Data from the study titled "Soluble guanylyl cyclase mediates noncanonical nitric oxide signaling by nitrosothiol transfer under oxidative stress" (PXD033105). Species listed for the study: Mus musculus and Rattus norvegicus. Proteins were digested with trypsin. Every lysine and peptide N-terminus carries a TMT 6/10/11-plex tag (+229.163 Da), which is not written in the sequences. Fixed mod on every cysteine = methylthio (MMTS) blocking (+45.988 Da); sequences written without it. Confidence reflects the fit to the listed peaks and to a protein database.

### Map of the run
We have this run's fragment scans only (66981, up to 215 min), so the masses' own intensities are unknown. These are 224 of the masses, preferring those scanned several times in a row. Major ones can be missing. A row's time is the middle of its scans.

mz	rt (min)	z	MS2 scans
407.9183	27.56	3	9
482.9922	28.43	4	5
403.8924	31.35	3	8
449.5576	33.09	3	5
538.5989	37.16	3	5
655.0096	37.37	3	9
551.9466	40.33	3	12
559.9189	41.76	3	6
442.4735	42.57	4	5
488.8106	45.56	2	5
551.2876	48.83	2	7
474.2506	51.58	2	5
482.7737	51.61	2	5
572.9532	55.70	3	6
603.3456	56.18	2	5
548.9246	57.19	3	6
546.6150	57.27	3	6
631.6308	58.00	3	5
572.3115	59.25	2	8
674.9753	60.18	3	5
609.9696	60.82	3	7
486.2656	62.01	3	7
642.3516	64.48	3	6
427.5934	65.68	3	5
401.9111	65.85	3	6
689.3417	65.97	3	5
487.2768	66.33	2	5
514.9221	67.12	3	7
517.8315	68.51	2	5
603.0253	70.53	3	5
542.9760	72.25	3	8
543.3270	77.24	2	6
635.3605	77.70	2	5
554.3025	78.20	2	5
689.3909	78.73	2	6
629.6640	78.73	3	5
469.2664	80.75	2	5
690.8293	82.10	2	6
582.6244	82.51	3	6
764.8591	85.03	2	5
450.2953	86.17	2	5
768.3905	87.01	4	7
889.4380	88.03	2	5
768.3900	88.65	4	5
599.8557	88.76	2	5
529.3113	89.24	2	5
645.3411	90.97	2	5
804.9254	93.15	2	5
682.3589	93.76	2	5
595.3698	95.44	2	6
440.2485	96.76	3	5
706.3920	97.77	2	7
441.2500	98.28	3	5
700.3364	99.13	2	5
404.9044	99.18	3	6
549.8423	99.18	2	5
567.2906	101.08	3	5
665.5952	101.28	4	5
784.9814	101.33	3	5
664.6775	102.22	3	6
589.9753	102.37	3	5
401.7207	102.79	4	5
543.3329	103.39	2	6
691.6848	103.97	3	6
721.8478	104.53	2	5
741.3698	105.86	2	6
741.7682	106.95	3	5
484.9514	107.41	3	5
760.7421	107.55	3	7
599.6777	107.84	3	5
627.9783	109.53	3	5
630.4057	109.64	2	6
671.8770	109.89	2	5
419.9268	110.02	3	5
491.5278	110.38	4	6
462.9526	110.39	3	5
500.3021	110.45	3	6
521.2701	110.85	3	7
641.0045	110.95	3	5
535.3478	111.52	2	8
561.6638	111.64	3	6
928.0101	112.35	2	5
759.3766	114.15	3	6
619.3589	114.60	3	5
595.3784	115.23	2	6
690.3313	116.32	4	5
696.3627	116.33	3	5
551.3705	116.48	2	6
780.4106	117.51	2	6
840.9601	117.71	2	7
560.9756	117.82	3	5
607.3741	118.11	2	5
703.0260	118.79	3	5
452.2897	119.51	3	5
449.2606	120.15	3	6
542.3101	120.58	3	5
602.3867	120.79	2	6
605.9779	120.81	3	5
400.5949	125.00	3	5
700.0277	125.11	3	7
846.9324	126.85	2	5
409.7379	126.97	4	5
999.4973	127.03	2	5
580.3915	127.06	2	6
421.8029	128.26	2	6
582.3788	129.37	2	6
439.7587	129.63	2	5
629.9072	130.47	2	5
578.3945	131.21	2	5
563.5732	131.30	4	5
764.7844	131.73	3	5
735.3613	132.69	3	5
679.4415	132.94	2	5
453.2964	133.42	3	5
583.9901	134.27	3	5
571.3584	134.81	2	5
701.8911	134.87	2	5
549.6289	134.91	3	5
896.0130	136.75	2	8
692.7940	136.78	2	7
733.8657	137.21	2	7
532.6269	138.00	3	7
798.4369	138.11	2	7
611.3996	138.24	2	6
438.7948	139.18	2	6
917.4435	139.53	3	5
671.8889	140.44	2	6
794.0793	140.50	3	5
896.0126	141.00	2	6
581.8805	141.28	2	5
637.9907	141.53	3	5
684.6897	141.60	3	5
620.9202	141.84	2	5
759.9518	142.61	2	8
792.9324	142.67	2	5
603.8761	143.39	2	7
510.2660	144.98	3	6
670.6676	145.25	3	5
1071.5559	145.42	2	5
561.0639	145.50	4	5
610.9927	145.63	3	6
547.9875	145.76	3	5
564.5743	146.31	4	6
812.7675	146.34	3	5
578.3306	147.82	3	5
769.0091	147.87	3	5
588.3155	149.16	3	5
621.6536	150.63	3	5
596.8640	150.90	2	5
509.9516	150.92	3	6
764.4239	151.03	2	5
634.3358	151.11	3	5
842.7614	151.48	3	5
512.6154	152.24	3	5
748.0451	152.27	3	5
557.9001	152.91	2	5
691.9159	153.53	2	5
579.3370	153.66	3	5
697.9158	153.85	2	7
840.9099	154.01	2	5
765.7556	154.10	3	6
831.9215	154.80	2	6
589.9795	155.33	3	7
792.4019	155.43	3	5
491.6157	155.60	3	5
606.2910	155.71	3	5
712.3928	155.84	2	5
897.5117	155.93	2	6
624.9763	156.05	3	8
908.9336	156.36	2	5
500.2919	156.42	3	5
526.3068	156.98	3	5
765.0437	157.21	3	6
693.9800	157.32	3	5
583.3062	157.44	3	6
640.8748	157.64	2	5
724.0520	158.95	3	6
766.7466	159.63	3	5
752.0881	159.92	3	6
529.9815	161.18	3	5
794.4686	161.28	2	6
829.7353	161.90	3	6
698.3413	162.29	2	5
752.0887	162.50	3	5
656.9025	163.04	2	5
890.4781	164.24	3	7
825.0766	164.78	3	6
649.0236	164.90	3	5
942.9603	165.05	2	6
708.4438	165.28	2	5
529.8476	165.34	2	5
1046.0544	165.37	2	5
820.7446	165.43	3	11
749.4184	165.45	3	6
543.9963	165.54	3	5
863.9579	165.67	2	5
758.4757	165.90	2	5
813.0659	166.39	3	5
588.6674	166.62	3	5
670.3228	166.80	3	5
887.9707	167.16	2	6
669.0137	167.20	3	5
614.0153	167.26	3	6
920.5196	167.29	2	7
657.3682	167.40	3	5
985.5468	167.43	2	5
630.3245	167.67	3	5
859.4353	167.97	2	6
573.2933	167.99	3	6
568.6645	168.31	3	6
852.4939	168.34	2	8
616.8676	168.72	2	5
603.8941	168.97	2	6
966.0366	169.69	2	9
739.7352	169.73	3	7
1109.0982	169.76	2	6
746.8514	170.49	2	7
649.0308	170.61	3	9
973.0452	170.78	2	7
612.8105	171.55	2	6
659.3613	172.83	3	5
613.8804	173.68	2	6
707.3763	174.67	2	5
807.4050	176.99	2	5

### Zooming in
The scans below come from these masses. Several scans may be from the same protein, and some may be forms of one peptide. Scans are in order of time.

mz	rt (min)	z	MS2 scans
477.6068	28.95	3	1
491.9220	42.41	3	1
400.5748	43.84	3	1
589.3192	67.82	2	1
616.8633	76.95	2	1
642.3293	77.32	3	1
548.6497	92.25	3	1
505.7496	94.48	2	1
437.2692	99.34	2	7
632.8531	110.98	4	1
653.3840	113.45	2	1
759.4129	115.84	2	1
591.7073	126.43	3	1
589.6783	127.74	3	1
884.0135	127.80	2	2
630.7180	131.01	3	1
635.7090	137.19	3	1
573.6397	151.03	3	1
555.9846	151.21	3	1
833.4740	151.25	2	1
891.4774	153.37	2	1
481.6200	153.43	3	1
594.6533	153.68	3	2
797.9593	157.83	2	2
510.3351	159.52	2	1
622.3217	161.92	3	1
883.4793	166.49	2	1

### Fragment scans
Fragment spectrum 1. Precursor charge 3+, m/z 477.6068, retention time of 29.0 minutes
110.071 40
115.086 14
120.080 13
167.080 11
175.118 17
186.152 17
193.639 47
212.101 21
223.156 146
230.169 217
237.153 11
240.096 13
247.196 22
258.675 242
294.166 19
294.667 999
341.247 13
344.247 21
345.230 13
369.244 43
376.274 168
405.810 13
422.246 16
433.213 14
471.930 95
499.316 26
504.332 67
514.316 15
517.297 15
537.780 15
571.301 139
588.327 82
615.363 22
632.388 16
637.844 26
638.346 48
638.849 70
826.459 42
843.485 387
Leading candidate: RSDPNQQK (confidence 99%)
From: Myocardial zonula adherens protein (Myzap, Q5EB94, Rattus norvegicus)
What each peak is: 193.639 (b1^2), 212.101 (internal PN), 230.169 (intact tag), 237.153 (b2^2), 294.667 (b3^2), 376.274 (y1), 422.246 (y5^2), 471.930 (precursor-NH3^3), 504.332 (y2), 571.301 (b3-NH3), 588.327 (b3), 615.363 (y3-NH3), 632.388 (y3), 826.459 (y5-NH3), 843.485 (y5)

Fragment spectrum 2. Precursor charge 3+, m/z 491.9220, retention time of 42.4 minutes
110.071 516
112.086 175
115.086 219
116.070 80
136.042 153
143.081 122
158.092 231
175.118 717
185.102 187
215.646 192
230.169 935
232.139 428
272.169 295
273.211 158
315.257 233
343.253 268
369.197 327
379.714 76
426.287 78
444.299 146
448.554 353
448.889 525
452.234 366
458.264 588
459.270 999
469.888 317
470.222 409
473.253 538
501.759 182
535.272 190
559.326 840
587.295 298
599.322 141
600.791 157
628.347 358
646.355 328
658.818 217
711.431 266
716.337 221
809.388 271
Leading candidate: AGDNEAAADRVR (confidence 99%)
From: Contactin-2 (Cntn2, P22063, Rattus norvegicus)
What each peak is: 112.086 (immonium R-NH3), 158.092 (y1-NH3), 175.118 (y1), 215.646 (y3^2), 230.169 (intact tag), 273.211 (a1), 379.714 (y7^2), 473.253 (b3), 587.295 (b4), 599.322 (y5-NH3), 600.791 (b10^2), 716.337 (b5)

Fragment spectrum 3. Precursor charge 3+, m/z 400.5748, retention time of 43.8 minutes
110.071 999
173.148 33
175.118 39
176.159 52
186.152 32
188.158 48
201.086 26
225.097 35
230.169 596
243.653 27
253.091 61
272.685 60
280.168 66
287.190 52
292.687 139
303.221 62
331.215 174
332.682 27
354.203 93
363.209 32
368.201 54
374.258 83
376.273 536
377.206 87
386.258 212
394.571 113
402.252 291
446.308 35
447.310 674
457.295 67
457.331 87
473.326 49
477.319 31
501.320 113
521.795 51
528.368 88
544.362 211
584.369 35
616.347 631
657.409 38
Leading candidate: TAVDHAK (confidence 99%)
From: Large ribosomal subunit protein uL22m (Mrpl22, P0C2C0, Rattus norvegicus)
What each peak is: 110.071 (immonium H), 225.097 (internal DH-CO), 230.169 (intact tag), 253.091 (internal DH), 292.687 (y3^2), 303.221 (a1), 331.215 (b1), 368.201 (b5-H2O^2), 374.258 (a2), 376.273 (y1), 377.206 (b5^2), 394.571 (precursor-H2O^3), 402.252 (b2), 447.310 (y2), 473.326 (a3), 501.320 (b3), 584.369 (y3), 616.347 (b4)

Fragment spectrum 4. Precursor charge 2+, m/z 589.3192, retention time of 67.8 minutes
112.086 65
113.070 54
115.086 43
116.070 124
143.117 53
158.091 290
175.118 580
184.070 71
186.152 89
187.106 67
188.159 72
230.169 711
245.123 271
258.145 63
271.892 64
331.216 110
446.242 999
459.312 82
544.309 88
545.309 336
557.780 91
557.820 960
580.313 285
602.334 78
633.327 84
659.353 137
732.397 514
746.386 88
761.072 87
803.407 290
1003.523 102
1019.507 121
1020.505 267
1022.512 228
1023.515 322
Leading candidate: TDVGGSGLSR (confidence 99%)
From: Isobutyryl-CoA dehydrogenase, mitochondrial (Acad8, Q9D7B6, Mus musculus)
What each peak is: 112.086 (immonium R-NH3), 158.091 (y1-NH3), 175.118 (y1), 230.169 (intact tag), 245.123 (y2-NH3), 258.145 (internal SGL), 331.216 (b1), 446.242 (b2), 545.309 (b3), 580.313 (precursor-H2O^2), 602.334 (b4), 633.327 (y7), 659.353 (b5), 732.397 (y8), 746.386 (b6), 803.407 (b7), 1003.523 (b9)

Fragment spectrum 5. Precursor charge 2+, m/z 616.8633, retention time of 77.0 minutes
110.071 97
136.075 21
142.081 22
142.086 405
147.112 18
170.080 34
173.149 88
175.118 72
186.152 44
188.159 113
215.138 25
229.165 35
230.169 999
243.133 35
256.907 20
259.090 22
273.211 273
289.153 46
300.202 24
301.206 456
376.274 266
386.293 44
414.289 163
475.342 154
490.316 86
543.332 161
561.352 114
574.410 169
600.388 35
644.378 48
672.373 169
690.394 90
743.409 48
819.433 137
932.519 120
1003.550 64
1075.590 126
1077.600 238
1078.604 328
Leading candidate: AIEEANK (confidence 98%)
From: Myocardial zonula adherens protein (Myzap, Q5EB94, Rattus norvegicus) (or a close relative)
What each peak is: 230.169 (intact tag), 273.211 (a1), 301.206 (b1), 376.274 (y1), 386.293 (a2), 414.289 (b2), 490.316 (y2), 543.332 (b3), 561.352 (y3), 644.378 (a4), 672.373 (b4), 690.394 (y4), 743.409 (b5), 819.433 (y5), 932.519 (y6)

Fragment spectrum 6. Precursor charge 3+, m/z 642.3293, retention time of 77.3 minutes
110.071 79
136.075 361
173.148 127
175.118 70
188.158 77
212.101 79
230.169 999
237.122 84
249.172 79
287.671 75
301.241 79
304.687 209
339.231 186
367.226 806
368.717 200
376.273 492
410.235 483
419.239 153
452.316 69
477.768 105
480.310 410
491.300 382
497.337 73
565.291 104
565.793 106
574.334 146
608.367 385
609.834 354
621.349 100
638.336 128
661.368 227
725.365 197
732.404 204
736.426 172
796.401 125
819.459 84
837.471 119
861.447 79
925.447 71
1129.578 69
Leading candidate: HLQQTYEASM(+15.99)DK (confidence 99%)
From: Myocardial zonula adherens protein (Myzap, Q5EB94, Rattus norvegicus)
What each peak is: 110.071 (immonium H), 136.075 (immonium Y), 230.169 (intact tag), 304.687 (b3^2), 339.231 (a1), 367.226 (b1), 368.717 (b4^2), 376.273 (y1), 410.235 (b5-H2O^2), 419.239 (b5^2), 452.316 (a2), 480.310 (b2), 491.300 (y2), 565.291 (b7^2), 565.793 (b7^2 13C), 574.334 (y3-CH4SO), 608.367 (b3), 638.336 (y3), 661.368 (y4-CH4SO), 725.365 (y4), 732.404 (y5-CH4SO), 736.426 (b4), 796.401 (y5), 819.459 (b5-H2O), 837.471 (b5), 861.447 (y6-CH4SO), 925.447 (y6), 1129.578 (b7)

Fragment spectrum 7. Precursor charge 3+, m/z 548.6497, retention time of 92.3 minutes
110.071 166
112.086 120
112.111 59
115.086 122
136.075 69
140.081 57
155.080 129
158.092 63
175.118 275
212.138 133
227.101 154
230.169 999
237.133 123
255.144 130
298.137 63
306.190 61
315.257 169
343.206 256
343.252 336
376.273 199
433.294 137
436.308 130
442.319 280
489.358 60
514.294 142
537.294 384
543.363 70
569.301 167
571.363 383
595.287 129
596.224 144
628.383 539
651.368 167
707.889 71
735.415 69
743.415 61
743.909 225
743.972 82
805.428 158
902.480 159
Leading candidate: LVEGPPPRPEAPR (confidence 99%)
From: Large ribosomal subunit protein uL22m (Mrpl22, P0C2C0, Rattus norvegicus)
What each peak is: 112.086 (immonium R-NH3), 155.080 (internal GP), 158.092 (y1-NH3), 175.118 (y1), 227.101 (internal PE), 230.169 (intact tag), 255.144 (y2-NH3), 298.137 (internal PEA), 315.257 (a1), 343.206 (y3), 343.252 (b1), 442.319 (b2), 537.294 (y10^2), 543.363 (a3), 569.301 (y5), 571.363 (b3), 628.383 (b4), 651.368 (b10^2), 735.415 (b12^2), 805.428 (y7-NH3), 902.480 (y8-NH3)

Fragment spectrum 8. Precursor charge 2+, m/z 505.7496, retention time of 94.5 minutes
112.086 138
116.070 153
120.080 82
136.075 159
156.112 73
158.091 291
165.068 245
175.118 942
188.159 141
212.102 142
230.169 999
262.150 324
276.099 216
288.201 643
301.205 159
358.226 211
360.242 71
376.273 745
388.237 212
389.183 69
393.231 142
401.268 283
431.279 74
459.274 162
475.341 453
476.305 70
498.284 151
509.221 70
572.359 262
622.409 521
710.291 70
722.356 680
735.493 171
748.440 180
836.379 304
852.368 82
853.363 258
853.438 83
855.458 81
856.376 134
Leading candidate: ASALCDR (confidence 95%)
From: Serine/threonine-protein phosphatase 2A 55 kDa regulatory subunit B alpha isoform (Ppp2r2a, P36876, Rattus norvegicus) (or a close relative)
What each peak is: 112.086 (immonium R-NH3), 158.091 (y1-NH3), 175.118 (y1), 230.169 (intact tag), 301.205 (b1), 360.242 (a2), 388.237 (b2), 431.279 (a3), 459.274 (b3), 572.359 (b4), 710.291 (y6), 836.379 (b6)

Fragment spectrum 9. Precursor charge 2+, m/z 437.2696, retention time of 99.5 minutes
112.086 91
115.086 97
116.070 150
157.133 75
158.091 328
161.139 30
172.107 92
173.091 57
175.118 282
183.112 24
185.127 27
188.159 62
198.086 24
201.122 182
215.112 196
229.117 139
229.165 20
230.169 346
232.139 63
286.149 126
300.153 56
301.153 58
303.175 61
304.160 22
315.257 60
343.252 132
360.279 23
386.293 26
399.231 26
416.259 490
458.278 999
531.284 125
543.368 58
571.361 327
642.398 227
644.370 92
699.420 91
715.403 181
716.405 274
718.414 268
Leading candidate: no peptide assigned

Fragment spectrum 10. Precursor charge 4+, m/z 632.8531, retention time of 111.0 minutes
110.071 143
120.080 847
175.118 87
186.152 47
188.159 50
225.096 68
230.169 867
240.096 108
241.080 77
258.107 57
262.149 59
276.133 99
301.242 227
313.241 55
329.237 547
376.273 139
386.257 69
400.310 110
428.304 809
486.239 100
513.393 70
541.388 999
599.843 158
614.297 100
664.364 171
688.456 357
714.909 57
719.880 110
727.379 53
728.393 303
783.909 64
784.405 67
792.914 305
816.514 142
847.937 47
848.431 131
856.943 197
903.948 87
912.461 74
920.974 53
Leading candidate: VVIFQQEQENKIQSHSR (confidence 99%)
From: Serine/threonine-protein phosphatase 2A 55 kDa regulatory subunit B alpha isoform (Ppp2r2a, P36876, Rattus norvegicus)
What each peak is: 110.071 (immonium H), 120.080 (immonium F), 175.118 (y1), 225.096 (internal SH), 230.169 (intact tag), 240.096 (internal QE-H2O), 258.107 (internal QE), 262.149 (y2), 276.133 (internal FQ), 301.242 (a1), 329.237 (b1), 400.310 (a2), 428.304 (b2), 486.239 (y4), 513.393 (a3), 541.388 (b3), 599.843 (y8^2), 614.297 (y5), 664.364 (y9^2), 688.456 (b4), 719.880 (y10-NH3^2), 727.379 (y6), 728.393 (y10^2), 783.909 (y11-H2O^2), 784.405 (y11-NH3^2), 792.914 (y11^2), 816.514 (b5), 847.937 (y12-H2O^2), 848.431 (y12-NH3^2), 856.943 (y12^2), 912.461 (y13-NH3^2), 920.974 (y13^2)

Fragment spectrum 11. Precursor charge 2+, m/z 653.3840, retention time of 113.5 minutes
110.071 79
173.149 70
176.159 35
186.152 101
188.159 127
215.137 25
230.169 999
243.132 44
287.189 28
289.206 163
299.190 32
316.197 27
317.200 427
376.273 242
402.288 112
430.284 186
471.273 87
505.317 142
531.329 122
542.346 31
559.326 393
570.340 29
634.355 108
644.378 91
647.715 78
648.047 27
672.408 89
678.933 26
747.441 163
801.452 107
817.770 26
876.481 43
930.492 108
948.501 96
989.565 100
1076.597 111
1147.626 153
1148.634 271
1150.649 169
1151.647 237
Leading candidate: SLEIEEK (confidence 99%)
From: Serine/threonine-protein phosphatase 2A 55 kDa regulatory subunit B alpha isoform (Ppp2r2a, P36876, Rattus norvegicus) (or a close relative)
What each peak is: 215.137 (internal LE-CO), 230.169 (intact tag), 243.132 (internal LE), 289.206 (a1), 317.200 (b1), 376.273 (y1), 402.288 (a2), 430.284 (b2), 505.317 (y2), 531.329 (a3), 559.326 (b3), 634.355 (y3), 644.378 (precursor-H2O^2), 672.408 (b4), 747.441 (y4), 801.452 (b5), 876.481 (y5), 930.492 (b6), 989.565 (y6)

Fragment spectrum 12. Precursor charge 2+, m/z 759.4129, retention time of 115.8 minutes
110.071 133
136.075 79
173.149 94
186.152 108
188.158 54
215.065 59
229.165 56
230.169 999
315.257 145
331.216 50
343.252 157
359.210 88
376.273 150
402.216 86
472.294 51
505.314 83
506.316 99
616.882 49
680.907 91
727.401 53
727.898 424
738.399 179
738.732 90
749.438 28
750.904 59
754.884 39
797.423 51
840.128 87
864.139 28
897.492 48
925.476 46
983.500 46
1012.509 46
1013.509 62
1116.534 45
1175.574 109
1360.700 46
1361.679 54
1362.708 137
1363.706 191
Leading candidate: LYSQYEEK (confidence 99%)
From: Myocardial zonula adherens protein (Myzap, Q5EB94, Rattus norvegicus)
What each peak is: 136.075 (immonium Y), 230.169 (intact tag), 315.257 (a1), 343.252 (b1), 376.273 (y1), 505.314 (y2), 506.316 (b2), 750.904 (precursor-NH3^2), 797.423 (y4), 925.476 (y5), 1012.509 (y6), 1013.509 (b6), 1175.574 (y7)

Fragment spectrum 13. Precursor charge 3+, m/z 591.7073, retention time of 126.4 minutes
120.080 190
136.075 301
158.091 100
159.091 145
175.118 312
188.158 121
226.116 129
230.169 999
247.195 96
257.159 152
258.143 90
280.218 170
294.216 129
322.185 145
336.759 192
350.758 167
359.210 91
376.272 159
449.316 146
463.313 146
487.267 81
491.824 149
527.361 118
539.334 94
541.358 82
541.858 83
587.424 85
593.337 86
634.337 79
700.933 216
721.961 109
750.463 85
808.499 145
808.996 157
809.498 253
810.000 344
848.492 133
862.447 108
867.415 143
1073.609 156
Leading candidate: KLPQGVVYGVVR (confidence 99%)
From: Myocardial zonula adherens protein (Myzap, Q5EB94, Rattus norvegicus)
What each peak is: 136.075 (immonium Y), 158.091 (y1-NH3), 175.118 (y1), 230.169 (intact tag), 257.159 (y2-NH3), 294.216 (b1^2), 350.758 (b2^2), 463.313 (b4^2), 491.824 (b5^2), 541.358 (b6^2), 541.858 (b6^2 13C), 587.424 (b1), 593.337 (y5), 700.933 (b9^2), 750.463 (b10^2), 848.492 (y8), 1073.609 (y10)

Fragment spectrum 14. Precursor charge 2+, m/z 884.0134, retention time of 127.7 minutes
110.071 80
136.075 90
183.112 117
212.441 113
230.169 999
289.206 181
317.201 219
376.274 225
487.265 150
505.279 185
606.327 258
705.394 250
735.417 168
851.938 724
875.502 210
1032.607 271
Leading candidate: STSTVTLLSGGSAK (confidence 90%)
From: Myocardial zonula adherens protein (Myzap, Q5EB94, Rattus norvegicus)
What each peak is: 230.169 (intact tag), 289.206 (a1), 317.201 (b1), 376.274 (y1), 487.265 (b3-H2O), 505.279 (b3), 606.327 (b4), 705.394 (b5), 735.417 (y6), 875.502 (precursor-NH3^2), 1032.607 (b8)

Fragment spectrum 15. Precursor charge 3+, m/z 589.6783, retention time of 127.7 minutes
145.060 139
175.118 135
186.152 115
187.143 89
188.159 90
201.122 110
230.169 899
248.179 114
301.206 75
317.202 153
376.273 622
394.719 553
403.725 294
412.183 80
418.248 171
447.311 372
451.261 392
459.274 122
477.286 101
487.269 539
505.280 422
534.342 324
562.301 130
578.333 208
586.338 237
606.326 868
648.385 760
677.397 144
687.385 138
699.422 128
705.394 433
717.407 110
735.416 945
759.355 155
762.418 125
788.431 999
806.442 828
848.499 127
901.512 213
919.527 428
The same neutral mass as scan 14, in a different charge state and at about the same time. Shared peaks include that scan's b1, b3, b4, b5, y1 and y6.
Leading candidate: STSTVTLLSGGSAK (confidence 99%)
From: Myocardial zonula adherens protein (Myzap, Q5EB94, Rattus norvegicus)
What each peak is: 145.060 (internal SG), 201.122 (internal TV), 230.169 (intact tag), 317.202 (b1), 376.273 (y1), 418.248 (b2), 447.311 (y2), 477.286 (a3), 487.269 (b3-H2O), 505.280 (b3), 534.342 (y3), 578.333 (a4), 606.326 (b4), 648.385 (y5), 677.397 (a5), 687.385 (b5-H2O), 705.394 (b5), 717.407 (y6-H2O), 735.416 (y6), 788.431 (b6-H2O), 806.442 (b6), 848.499 (y7), 901.512 (b7-H2O), 919.527 (b7)

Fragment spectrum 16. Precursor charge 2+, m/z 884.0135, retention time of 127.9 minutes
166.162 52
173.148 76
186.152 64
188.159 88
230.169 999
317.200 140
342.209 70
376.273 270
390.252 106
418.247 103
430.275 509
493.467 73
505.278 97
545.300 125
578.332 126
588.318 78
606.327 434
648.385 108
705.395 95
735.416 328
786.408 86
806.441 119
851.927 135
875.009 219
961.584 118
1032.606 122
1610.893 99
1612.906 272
Same precursor as scan 14 and at about the same time. Recurring here: scan 14's b1, b3, b4, b5, b8, y1 and y6.
Leading candidate: STSTVTLLSGGSAK (confidence 99%)
From: Myocardial zonula adherens protein (Myzap, Q5EB94, Rattus norvegicus)
What each peak is: 230.169 (intact tag), 317.200 (b1), 376.273 (y1), 390.252 (a2), 418.247 (b2), 505.278 (b3), 578.332 (a4), 588.318 (b4-H2O), 606.327 (b4), 648.385 (y5), 705.395 (b5), 735.416 (y6), 806.441 (b6), 875.009 (precursor-H2O^2), 961.584 (y8), 1032.606 (b8)

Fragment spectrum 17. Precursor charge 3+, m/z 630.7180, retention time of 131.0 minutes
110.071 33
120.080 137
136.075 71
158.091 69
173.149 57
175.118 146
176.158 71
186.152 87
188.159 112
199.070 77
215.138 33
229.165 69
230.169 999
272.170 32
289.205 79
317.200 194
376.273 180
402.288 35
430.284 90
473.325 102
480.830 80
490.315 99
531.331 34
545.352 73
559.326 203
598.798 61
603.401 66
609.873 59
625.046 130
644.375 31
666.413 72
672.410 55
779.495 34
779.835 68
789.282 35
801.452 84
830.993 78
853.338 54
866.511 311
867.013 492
Compared with scan 11, this peptide measures about 584.38 Da heavier. Shared peaks include that scan's b1, b2, b3, b4, b5 and y1.
Leading candidate: SLEIEEKINK (confidence 99%)
From: Serine/threonine-protein phosphatase 2A 55 kDa regulatory subunit B alpha isoform (Ppp2r2a, P36876, Rattus norvegicus) (or a close relative)
What each peak is: 230.169 (intact tag), 289.205 (a1), 317.200 (b1), 376.273 (y1), 402.288 (a2), 430.284 (b2), 480.830 (y4^2), 490.315 (y2), 531.331 (a3), 545.352 (y5^2), 559.326 (b3), 603.401 (y3), 609.873 (y6^2), 625.046 (precursor-NH3^3), 644.375 (b7^2), 666.413 (y7^2), 672.410 (b4), 801.452 (b5)

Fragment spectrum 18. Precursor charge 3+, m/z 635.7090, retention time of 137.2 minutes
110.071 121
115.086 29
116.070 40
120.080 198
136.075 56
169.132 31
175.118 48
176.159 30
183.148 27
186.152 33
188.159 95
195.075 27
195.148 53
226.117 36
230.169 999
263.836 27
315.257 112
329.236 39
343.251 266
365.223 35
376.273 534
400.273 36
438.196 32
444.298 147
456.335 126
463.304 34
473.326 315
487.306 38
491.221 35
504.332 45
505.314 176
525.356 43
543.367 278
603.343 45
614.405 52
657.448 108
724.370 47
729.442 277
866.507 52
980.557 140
Leading candidate: LTVPPENPVPQQK (confidence 99%)
From: Myocardial zonula adherens protein (Myzap, Q5EB94, Rattus norvegicus)
What each peak is: 226.117 (internal PQ), 230.169 (intact tag), 315.257 (a1), 343.251 (b1), 365.223 (y4^2), 376.273 (y1), 438.196 (internal PPEN), 444.298 (b2), 487.306 (y2-NH3), 504.332 (y2), 525.356 (b3-H2O), 543.367 (b3), 729.442 (y4), 866.507 (b6), 980.557 (b7)

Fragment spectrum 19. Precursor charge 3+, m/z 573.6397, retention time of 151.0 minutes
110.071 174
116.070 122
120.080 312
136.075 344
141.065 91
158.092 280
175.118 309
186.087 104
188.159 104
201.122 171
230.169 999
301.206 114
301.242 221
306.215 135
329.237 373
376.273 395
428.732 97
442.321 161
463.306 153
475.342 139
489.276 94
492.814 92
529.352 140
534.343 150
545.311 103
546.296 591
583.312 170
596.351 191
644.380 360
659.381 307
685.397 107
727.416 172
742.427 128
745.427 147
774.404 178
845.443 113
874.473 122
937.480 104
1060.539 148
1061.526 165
Leading candidate: VISDTEADIGSNLR (confidence 99%)
From: Contactin-2 (Cntn2, P22063, Rattus norvegicus)
What each peak is: 158.092 (y1-NH3), 175.118 (y1), 201.122 (internal IS), 230.169 (intact tag), 301.242 (a1), 329.237 (b1), 442.321 (b2), 489.276 (y4), 529.352 (b3), 546.296 (y5), 644.380 (b4), 659.381 (y6), 727.416 (b5-H2O), 745.427 (b5), 774.404 (y7), 845.443 (y8), 874.473 (b6), 1060.539 (b8)

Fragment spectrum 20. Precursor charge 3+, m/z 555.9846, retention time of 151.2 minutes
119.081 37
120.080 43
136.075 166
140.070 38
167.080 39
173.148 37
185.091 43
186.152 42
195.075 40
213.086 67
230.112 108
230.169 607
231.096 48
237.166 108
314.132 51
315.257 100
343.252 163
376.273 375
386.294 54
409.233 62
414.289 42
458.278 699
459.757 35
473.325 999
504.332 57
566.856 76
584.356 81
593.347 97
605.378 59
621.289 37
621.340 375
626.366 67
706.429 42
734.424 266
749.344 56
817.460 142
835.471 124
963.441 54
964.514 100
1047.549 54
Leading candidate: LDYLTETQPK (confidence 99%)
From: Myocardial zonula adherens protein (Myzap, Q5EB94, Rattus norvegicus)
What each peak is: 136.075 (immonium Y), 213.086 (internal TE-H2O), 230.112 (internal TQ), 230.169 (intact tag), 231.096 (internal TE), 237.166 (y2^2), 315.257 (a1), 343.252 (b1), 376.273 (y1), 458.278 (b2), 473.325 (y2), 584.356 (y3-NH3), 593.347 (a3), 621.340 (b3), 706.429 (a4), 734.424 (b4), 817.460 (b5-H2O), 835.471 (b5), 964.514 (b6), 1047.549 (b7-H2O)

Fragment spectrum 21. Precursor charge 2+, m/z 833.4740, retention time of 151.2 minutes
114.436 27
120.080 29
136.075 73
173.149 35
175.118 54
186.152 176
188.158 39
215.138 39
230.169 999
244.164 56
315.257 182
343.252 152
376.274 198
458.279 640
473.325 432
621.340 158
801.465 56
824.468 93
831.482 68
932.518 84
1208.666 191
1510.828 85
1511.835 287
Same neutral mass as scan 20, in a different charge state and at about the same time. The peaks in common include scan 20's b1, b2, b3, y1 and y2.
Leading candidate: LDYLTETQPK (confidence 99%)
From: Myocardial zonula adherens protein (Myzap, Q5EB94, Rattus norvegicus)
What each peak is: 136.075 (immonium Y), 215.138 (internal LT), 230.169 (intact tag), 315.257 (a1), 343.252 (b1), 376.274 (y1), 458.279 (b2), 473.325 (y2), 621.340 (b3), 824.468 (precursor-H2O^2), 932.518 (y6), 1208.666 (y8)

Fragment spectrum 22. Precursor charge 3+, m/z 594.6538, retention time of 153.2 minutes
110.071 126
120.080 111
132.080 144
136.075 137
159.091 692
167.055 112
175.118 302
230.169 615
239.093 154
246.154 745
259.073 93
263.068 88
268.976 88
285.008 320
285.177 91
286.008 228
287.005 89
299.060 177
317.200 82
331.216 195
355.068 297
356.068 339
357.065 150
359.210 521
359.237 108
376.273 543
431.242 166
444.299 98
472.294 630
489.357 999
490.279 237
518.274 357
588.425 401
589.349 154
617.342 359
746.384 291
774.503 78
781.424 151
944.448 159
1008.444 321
Leading candidate: SNSVEM(+15.99)DWVLK (confidence 99%)
From: Heterogeneous nuclear ribonucleoprotein H2 (Hnrnph2, Q6AY09, Rattus norvegicus)
What each peak is: 159.091 (immonium W), 230.169 (intact tag), 263.068 (internal M(+15.99)D), 317.200 (b1), 376.273 (y1), 431.242 (b2), 489.357 (y2), 490.279 (a3), 518.274 (b3), 588.425 (y3), 589.349 (a4), 617.342 (b4), 746.384 (b5), 774.503 (y4), 944.448 (b7-CH4SO), 1008.444 (b7)

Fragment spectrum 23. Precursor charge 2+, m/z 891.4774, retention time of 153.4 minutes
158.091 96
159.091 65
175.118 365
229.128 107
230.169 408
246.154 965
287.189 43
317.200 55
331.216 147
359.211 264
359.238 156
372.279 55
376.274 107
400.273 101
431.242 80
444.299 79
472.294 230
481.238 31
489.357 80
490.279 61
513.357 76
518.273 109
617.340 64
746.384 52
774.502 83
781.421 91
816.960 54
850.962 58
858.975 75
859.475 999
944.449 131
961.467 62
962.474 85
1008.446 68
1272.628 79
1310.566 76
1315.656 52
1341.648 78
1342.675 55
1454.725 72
The same neutral mass as scan 22, in a different charge state and at about the same time. Recurring here: scan 22's b2, b3, b4, b5, b7, y1, y2 and y4.
Leading candidate: SNSVEM(+15.99)DWVLK (confidence 90%)
From: Heterogeneous nuclear ribonucleoprotein H2 (Hnrnph2, Q6AY09, Rattus norvegicus)
What each peak is: 159.091 (immonium W), 230.169 (intact tag), 317.200 (b1), 376.274 (y1), 431.242 (b2), 489.357 (y2), 490.279 (a3), 518.273 (b3), 617.340 (b4), 746.384 (b5), 774.502 (y4), 859.475 (precursor-CH4SO^2), 944.449 (b7-CH4SO), 1008.446 (b7), 1342.675 (b10-CH4SO)

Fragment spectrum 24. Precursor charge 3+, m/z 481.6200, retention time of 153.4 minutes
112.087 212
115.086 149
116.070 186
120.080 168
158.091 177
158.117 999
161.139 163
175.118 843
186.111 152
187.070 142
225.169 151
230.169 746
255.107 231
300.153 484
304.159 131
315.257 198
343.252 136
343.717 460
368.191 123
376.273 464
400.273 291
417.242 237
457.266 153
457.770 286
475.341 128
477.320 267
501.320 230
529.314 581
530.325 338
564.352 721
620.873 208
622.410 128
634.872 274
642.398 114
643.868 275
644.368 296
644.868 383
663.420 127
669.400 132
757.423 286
Leading candidate: IGELDRLIER (confidence 99%)
From: Myocardial zonula adherens protein (Myzap, Q5EB94, Rattus norvegicus)
What each peak is: 112.087 (immonium R-NH3), 158.091 (y1-NH3), 175.118 (y1), 187.070 (internal GE), 230.169 (intact tag), 300.153 (internal GEL), 304.159 (y2), 315.257 (a1), 343.252 (b1), 343.717 (y5^2), 400.273 (b2), 417.242 (y3), 457.266 (b6^2), 457.770 (y7^2), 501.320 (a3), 529.314 (b3), 530.325 (y4), 634.872 (b9^2), 642.398 (b4), 669.400 (y5-NH3), 757.423 (b5)

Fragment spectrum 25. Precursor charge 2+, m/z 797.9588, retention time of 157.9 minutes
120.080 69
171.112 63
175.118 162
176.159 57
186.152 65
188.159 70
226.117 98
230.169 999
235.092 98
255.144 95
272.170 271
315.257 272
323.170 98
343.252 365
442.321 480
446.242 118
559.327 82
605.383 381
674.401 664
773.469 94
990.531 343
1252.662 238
Leading candidate: IVYPPQLPGEPR (confidence 90%)
From: Large ribosomal subunit protein uL22m (Mrpl22, P0C2C0, Rattus norvegicus)
What each peak is: 175.118 (y1), 226.117 (internal PQ), 230.169 (intact tag), 255.144 (y2-NH3), 272.170 (y2), 315.257 (a1), 323.170 (internal PPQ), 343.252 (b1), 442.321 (b2), 605.383 (b3), 990.531 (y9), 1252.662 (y11)

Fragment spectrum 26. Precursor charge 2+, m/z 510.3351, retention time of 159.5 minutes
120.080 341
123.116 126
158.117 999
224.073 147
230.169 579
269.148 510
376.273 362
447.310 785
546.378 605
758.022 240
Leading candidate: none found

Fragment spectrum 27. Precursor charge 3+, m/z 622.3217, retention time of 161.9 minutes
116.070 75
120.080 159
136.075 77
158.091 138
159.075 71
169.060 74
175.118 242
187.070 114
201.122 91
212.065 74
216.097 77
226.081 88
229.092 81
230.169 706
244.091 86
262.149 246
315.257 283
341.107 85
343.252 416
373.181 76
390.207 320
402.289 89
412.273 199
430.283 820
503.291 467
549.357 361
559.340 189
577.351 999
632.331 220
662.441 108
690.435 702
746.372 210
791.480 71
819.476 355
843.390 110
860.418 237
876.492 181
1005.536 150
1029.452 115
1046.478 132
Leading candidate: ISFLEGENNELQSR (confidence 99%)
From: Myocardial zonula adherens protein (Myzap, Q5EB94, Rattus norvegicus)
What each peak is: 120.080 (immonium F), 158.091 (y1-NH3), 159.075 (internal EG-CO), 169.060 (internal EG-H2O), 175.118 (y1), 187.070 (internal EG), 216.097 (internal QS), 226.081 (internal EN-H2O), 229.092 (internal NN), 230.169 (intact tag), 244.091 (internal EN), 262.149 (y2), 315.257 (a1), 343.252 (b1), 373.181 (y3-NH3), 390.207 (y3), 402.289 (a2), 412.273 (b2-H2O), 430.283 (b2), 503.291 (y4), 549.357 (a3), 559.340 (b3-H2O), 577.351 (b3), 632.331 (y5), 662.441 (a4), 690.435 (b4), 746.372 (y6), 791.480 (a5), 819.476 (b5), 843.390 (y7-NH3), 860.418 (y7), 876.492 (b6), 1005.536 (b7), 1029.452 (y9-NH3), 1046.478 (y9)

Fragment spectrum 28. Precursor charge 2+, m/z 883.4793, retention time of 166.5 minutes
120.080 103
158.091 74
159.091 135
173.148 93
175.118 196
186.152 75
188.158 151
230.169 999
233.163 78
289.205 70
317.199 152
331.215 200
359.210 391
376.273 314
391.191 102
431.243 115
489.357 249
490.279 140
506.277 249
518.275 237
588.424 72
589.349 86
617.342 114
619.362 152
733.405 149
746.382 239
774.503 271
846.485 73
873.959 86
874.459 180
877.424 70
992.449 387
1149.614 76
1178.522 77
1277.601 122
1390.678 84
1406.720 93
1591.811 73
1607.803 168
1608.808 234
Compared with scan 22, the neutral mass is about 16.00 Da lighter. Shared peaks include scan 22's b2, b3, b4, b5, y1, y2, y3 and y4. Moved by the same mass: that scan's b7 to 992.449.
Leading candidate: SNSVEMDWVLK (confidence 99%)
From: Heterogeneous nuclear ribonucleoprotein H2 (Hnrnph2, Q6AY09, Rattus norvegicus)
What each peak is: 159.091 (immonium W), 230.169 (intact tag), 289.205 (a1), 317.199 (b1), 376.273 (y1), 431.243 (b2), 489.357 (y2), 490.279 (a3), 518.275 (b3), 588.424 (y3), 589.349 (a4), 617.342 (b4), 746.382 (b5), 774.503 (y4), 877.424 (b6), 992.449 (b7), 1149.614 (y7), 1178.522 (b8), 1277.601 (b9), 1390.678 (b10)

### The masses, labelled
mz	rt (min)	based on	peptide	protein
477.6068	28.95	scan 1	RSDPNQQK	Myzap
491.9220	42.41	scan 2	AGDNEAAADRVR	Cntn2
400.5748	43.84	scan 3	TAVDHAK	Mrpl22
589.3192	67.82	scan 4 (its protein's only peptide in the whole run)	TDVGGSGLSR	Acad8 (rests on one peptide)
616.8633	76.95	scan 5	AIEEANK	Myzap (or a close relative)
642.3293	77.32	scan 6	HLQQTYEASM(+15.99)DK	Myzap
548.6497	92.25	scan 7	LVEGPPPRPEAPR	Mrpl22
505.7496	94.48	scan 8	ASALCDR	Ppp2r2a (or a close relative)
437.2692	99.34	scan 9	unknown	-
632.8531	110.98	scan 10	VVIFQQEQENKIQSHSR	Ppp2r2a
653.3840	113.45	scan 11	SLEIEEK	Ppp2r2a (or a close relative)
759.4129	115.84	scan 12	LYSQYEEK	Myzap
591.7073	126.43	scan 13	KLPQGVVYGVVR	Myzap
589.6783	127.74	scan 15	STSTVTLLSGGSAK	Myzap
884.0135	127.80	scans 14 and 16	STSTVTLLSGGSAK	Myzap
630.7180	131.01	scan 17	SLEIEEKINK	Ppp2r2a (or a close relative)
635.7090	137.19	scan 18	LTVPPENPVPQQK	Myzap
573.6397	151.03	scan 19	VISDTEADIGSNLR	Cntn2
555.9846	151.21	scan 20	LDYLTETQPK	Myzap
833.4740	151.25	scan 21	LDYLTETQPK	Myzap
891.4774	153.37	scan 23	SNSVEM(+15.99)DWVLK	Hnrnph2
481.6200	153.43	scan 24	IGELDRLIER	Myzap
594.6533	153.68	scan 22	SNSVEM(+15.99)DWVLK	Hnrnph2
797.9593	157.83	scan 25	IVYPPQLPGEPR	Mrpl22
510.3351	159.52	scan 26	unknown	-
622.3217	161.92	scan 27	ISFLEGENNELQSR	Myzap
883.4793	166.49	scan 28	SNSVEMDWVLK	Hnrnph2

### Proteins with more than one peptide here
- Scans 1, 5, 6, 12, 13, 14, 15, 16, 18, 20, 21, 24 and 27: 10 peptides of Myocardial zonula adherens protein (Myzap, Q5EB94, Rattus norvegicus). These scans cover residues 4-17, 33-45, 66-85, 194-205, 245-252, 277-283, 299-308 and 395-418 of its 466 residues. 1 of the peptides could also come from a close relative.
- Scans 2 and 19: 2 peptides of Contactin-2 (Cntn2, P22063, Rattus norvegicus). These scans cover residues 334-347 and 856-867 of its 1040 residues.
- Scans 3, 7 and 25: 3 peptides of Large ribosomal subunit protein uL22m (Mrpl22, P0C2C0, Rattus norvegicus). These scans cover residues 51-62 and 172-191 of its 206 residues.
- Scans 8, 10, 11 and 17: 4 peptides of Serine/threonine-protein phosphatase 2A 55 kDa regulatory subunit B alpha isoform (Ppp2r2a, P36876, Rattus norvegicus). These scans cover residues 52-68, 89-98 and 258-264 of its 447 residues. 3 of the peptides could also come from a close relative.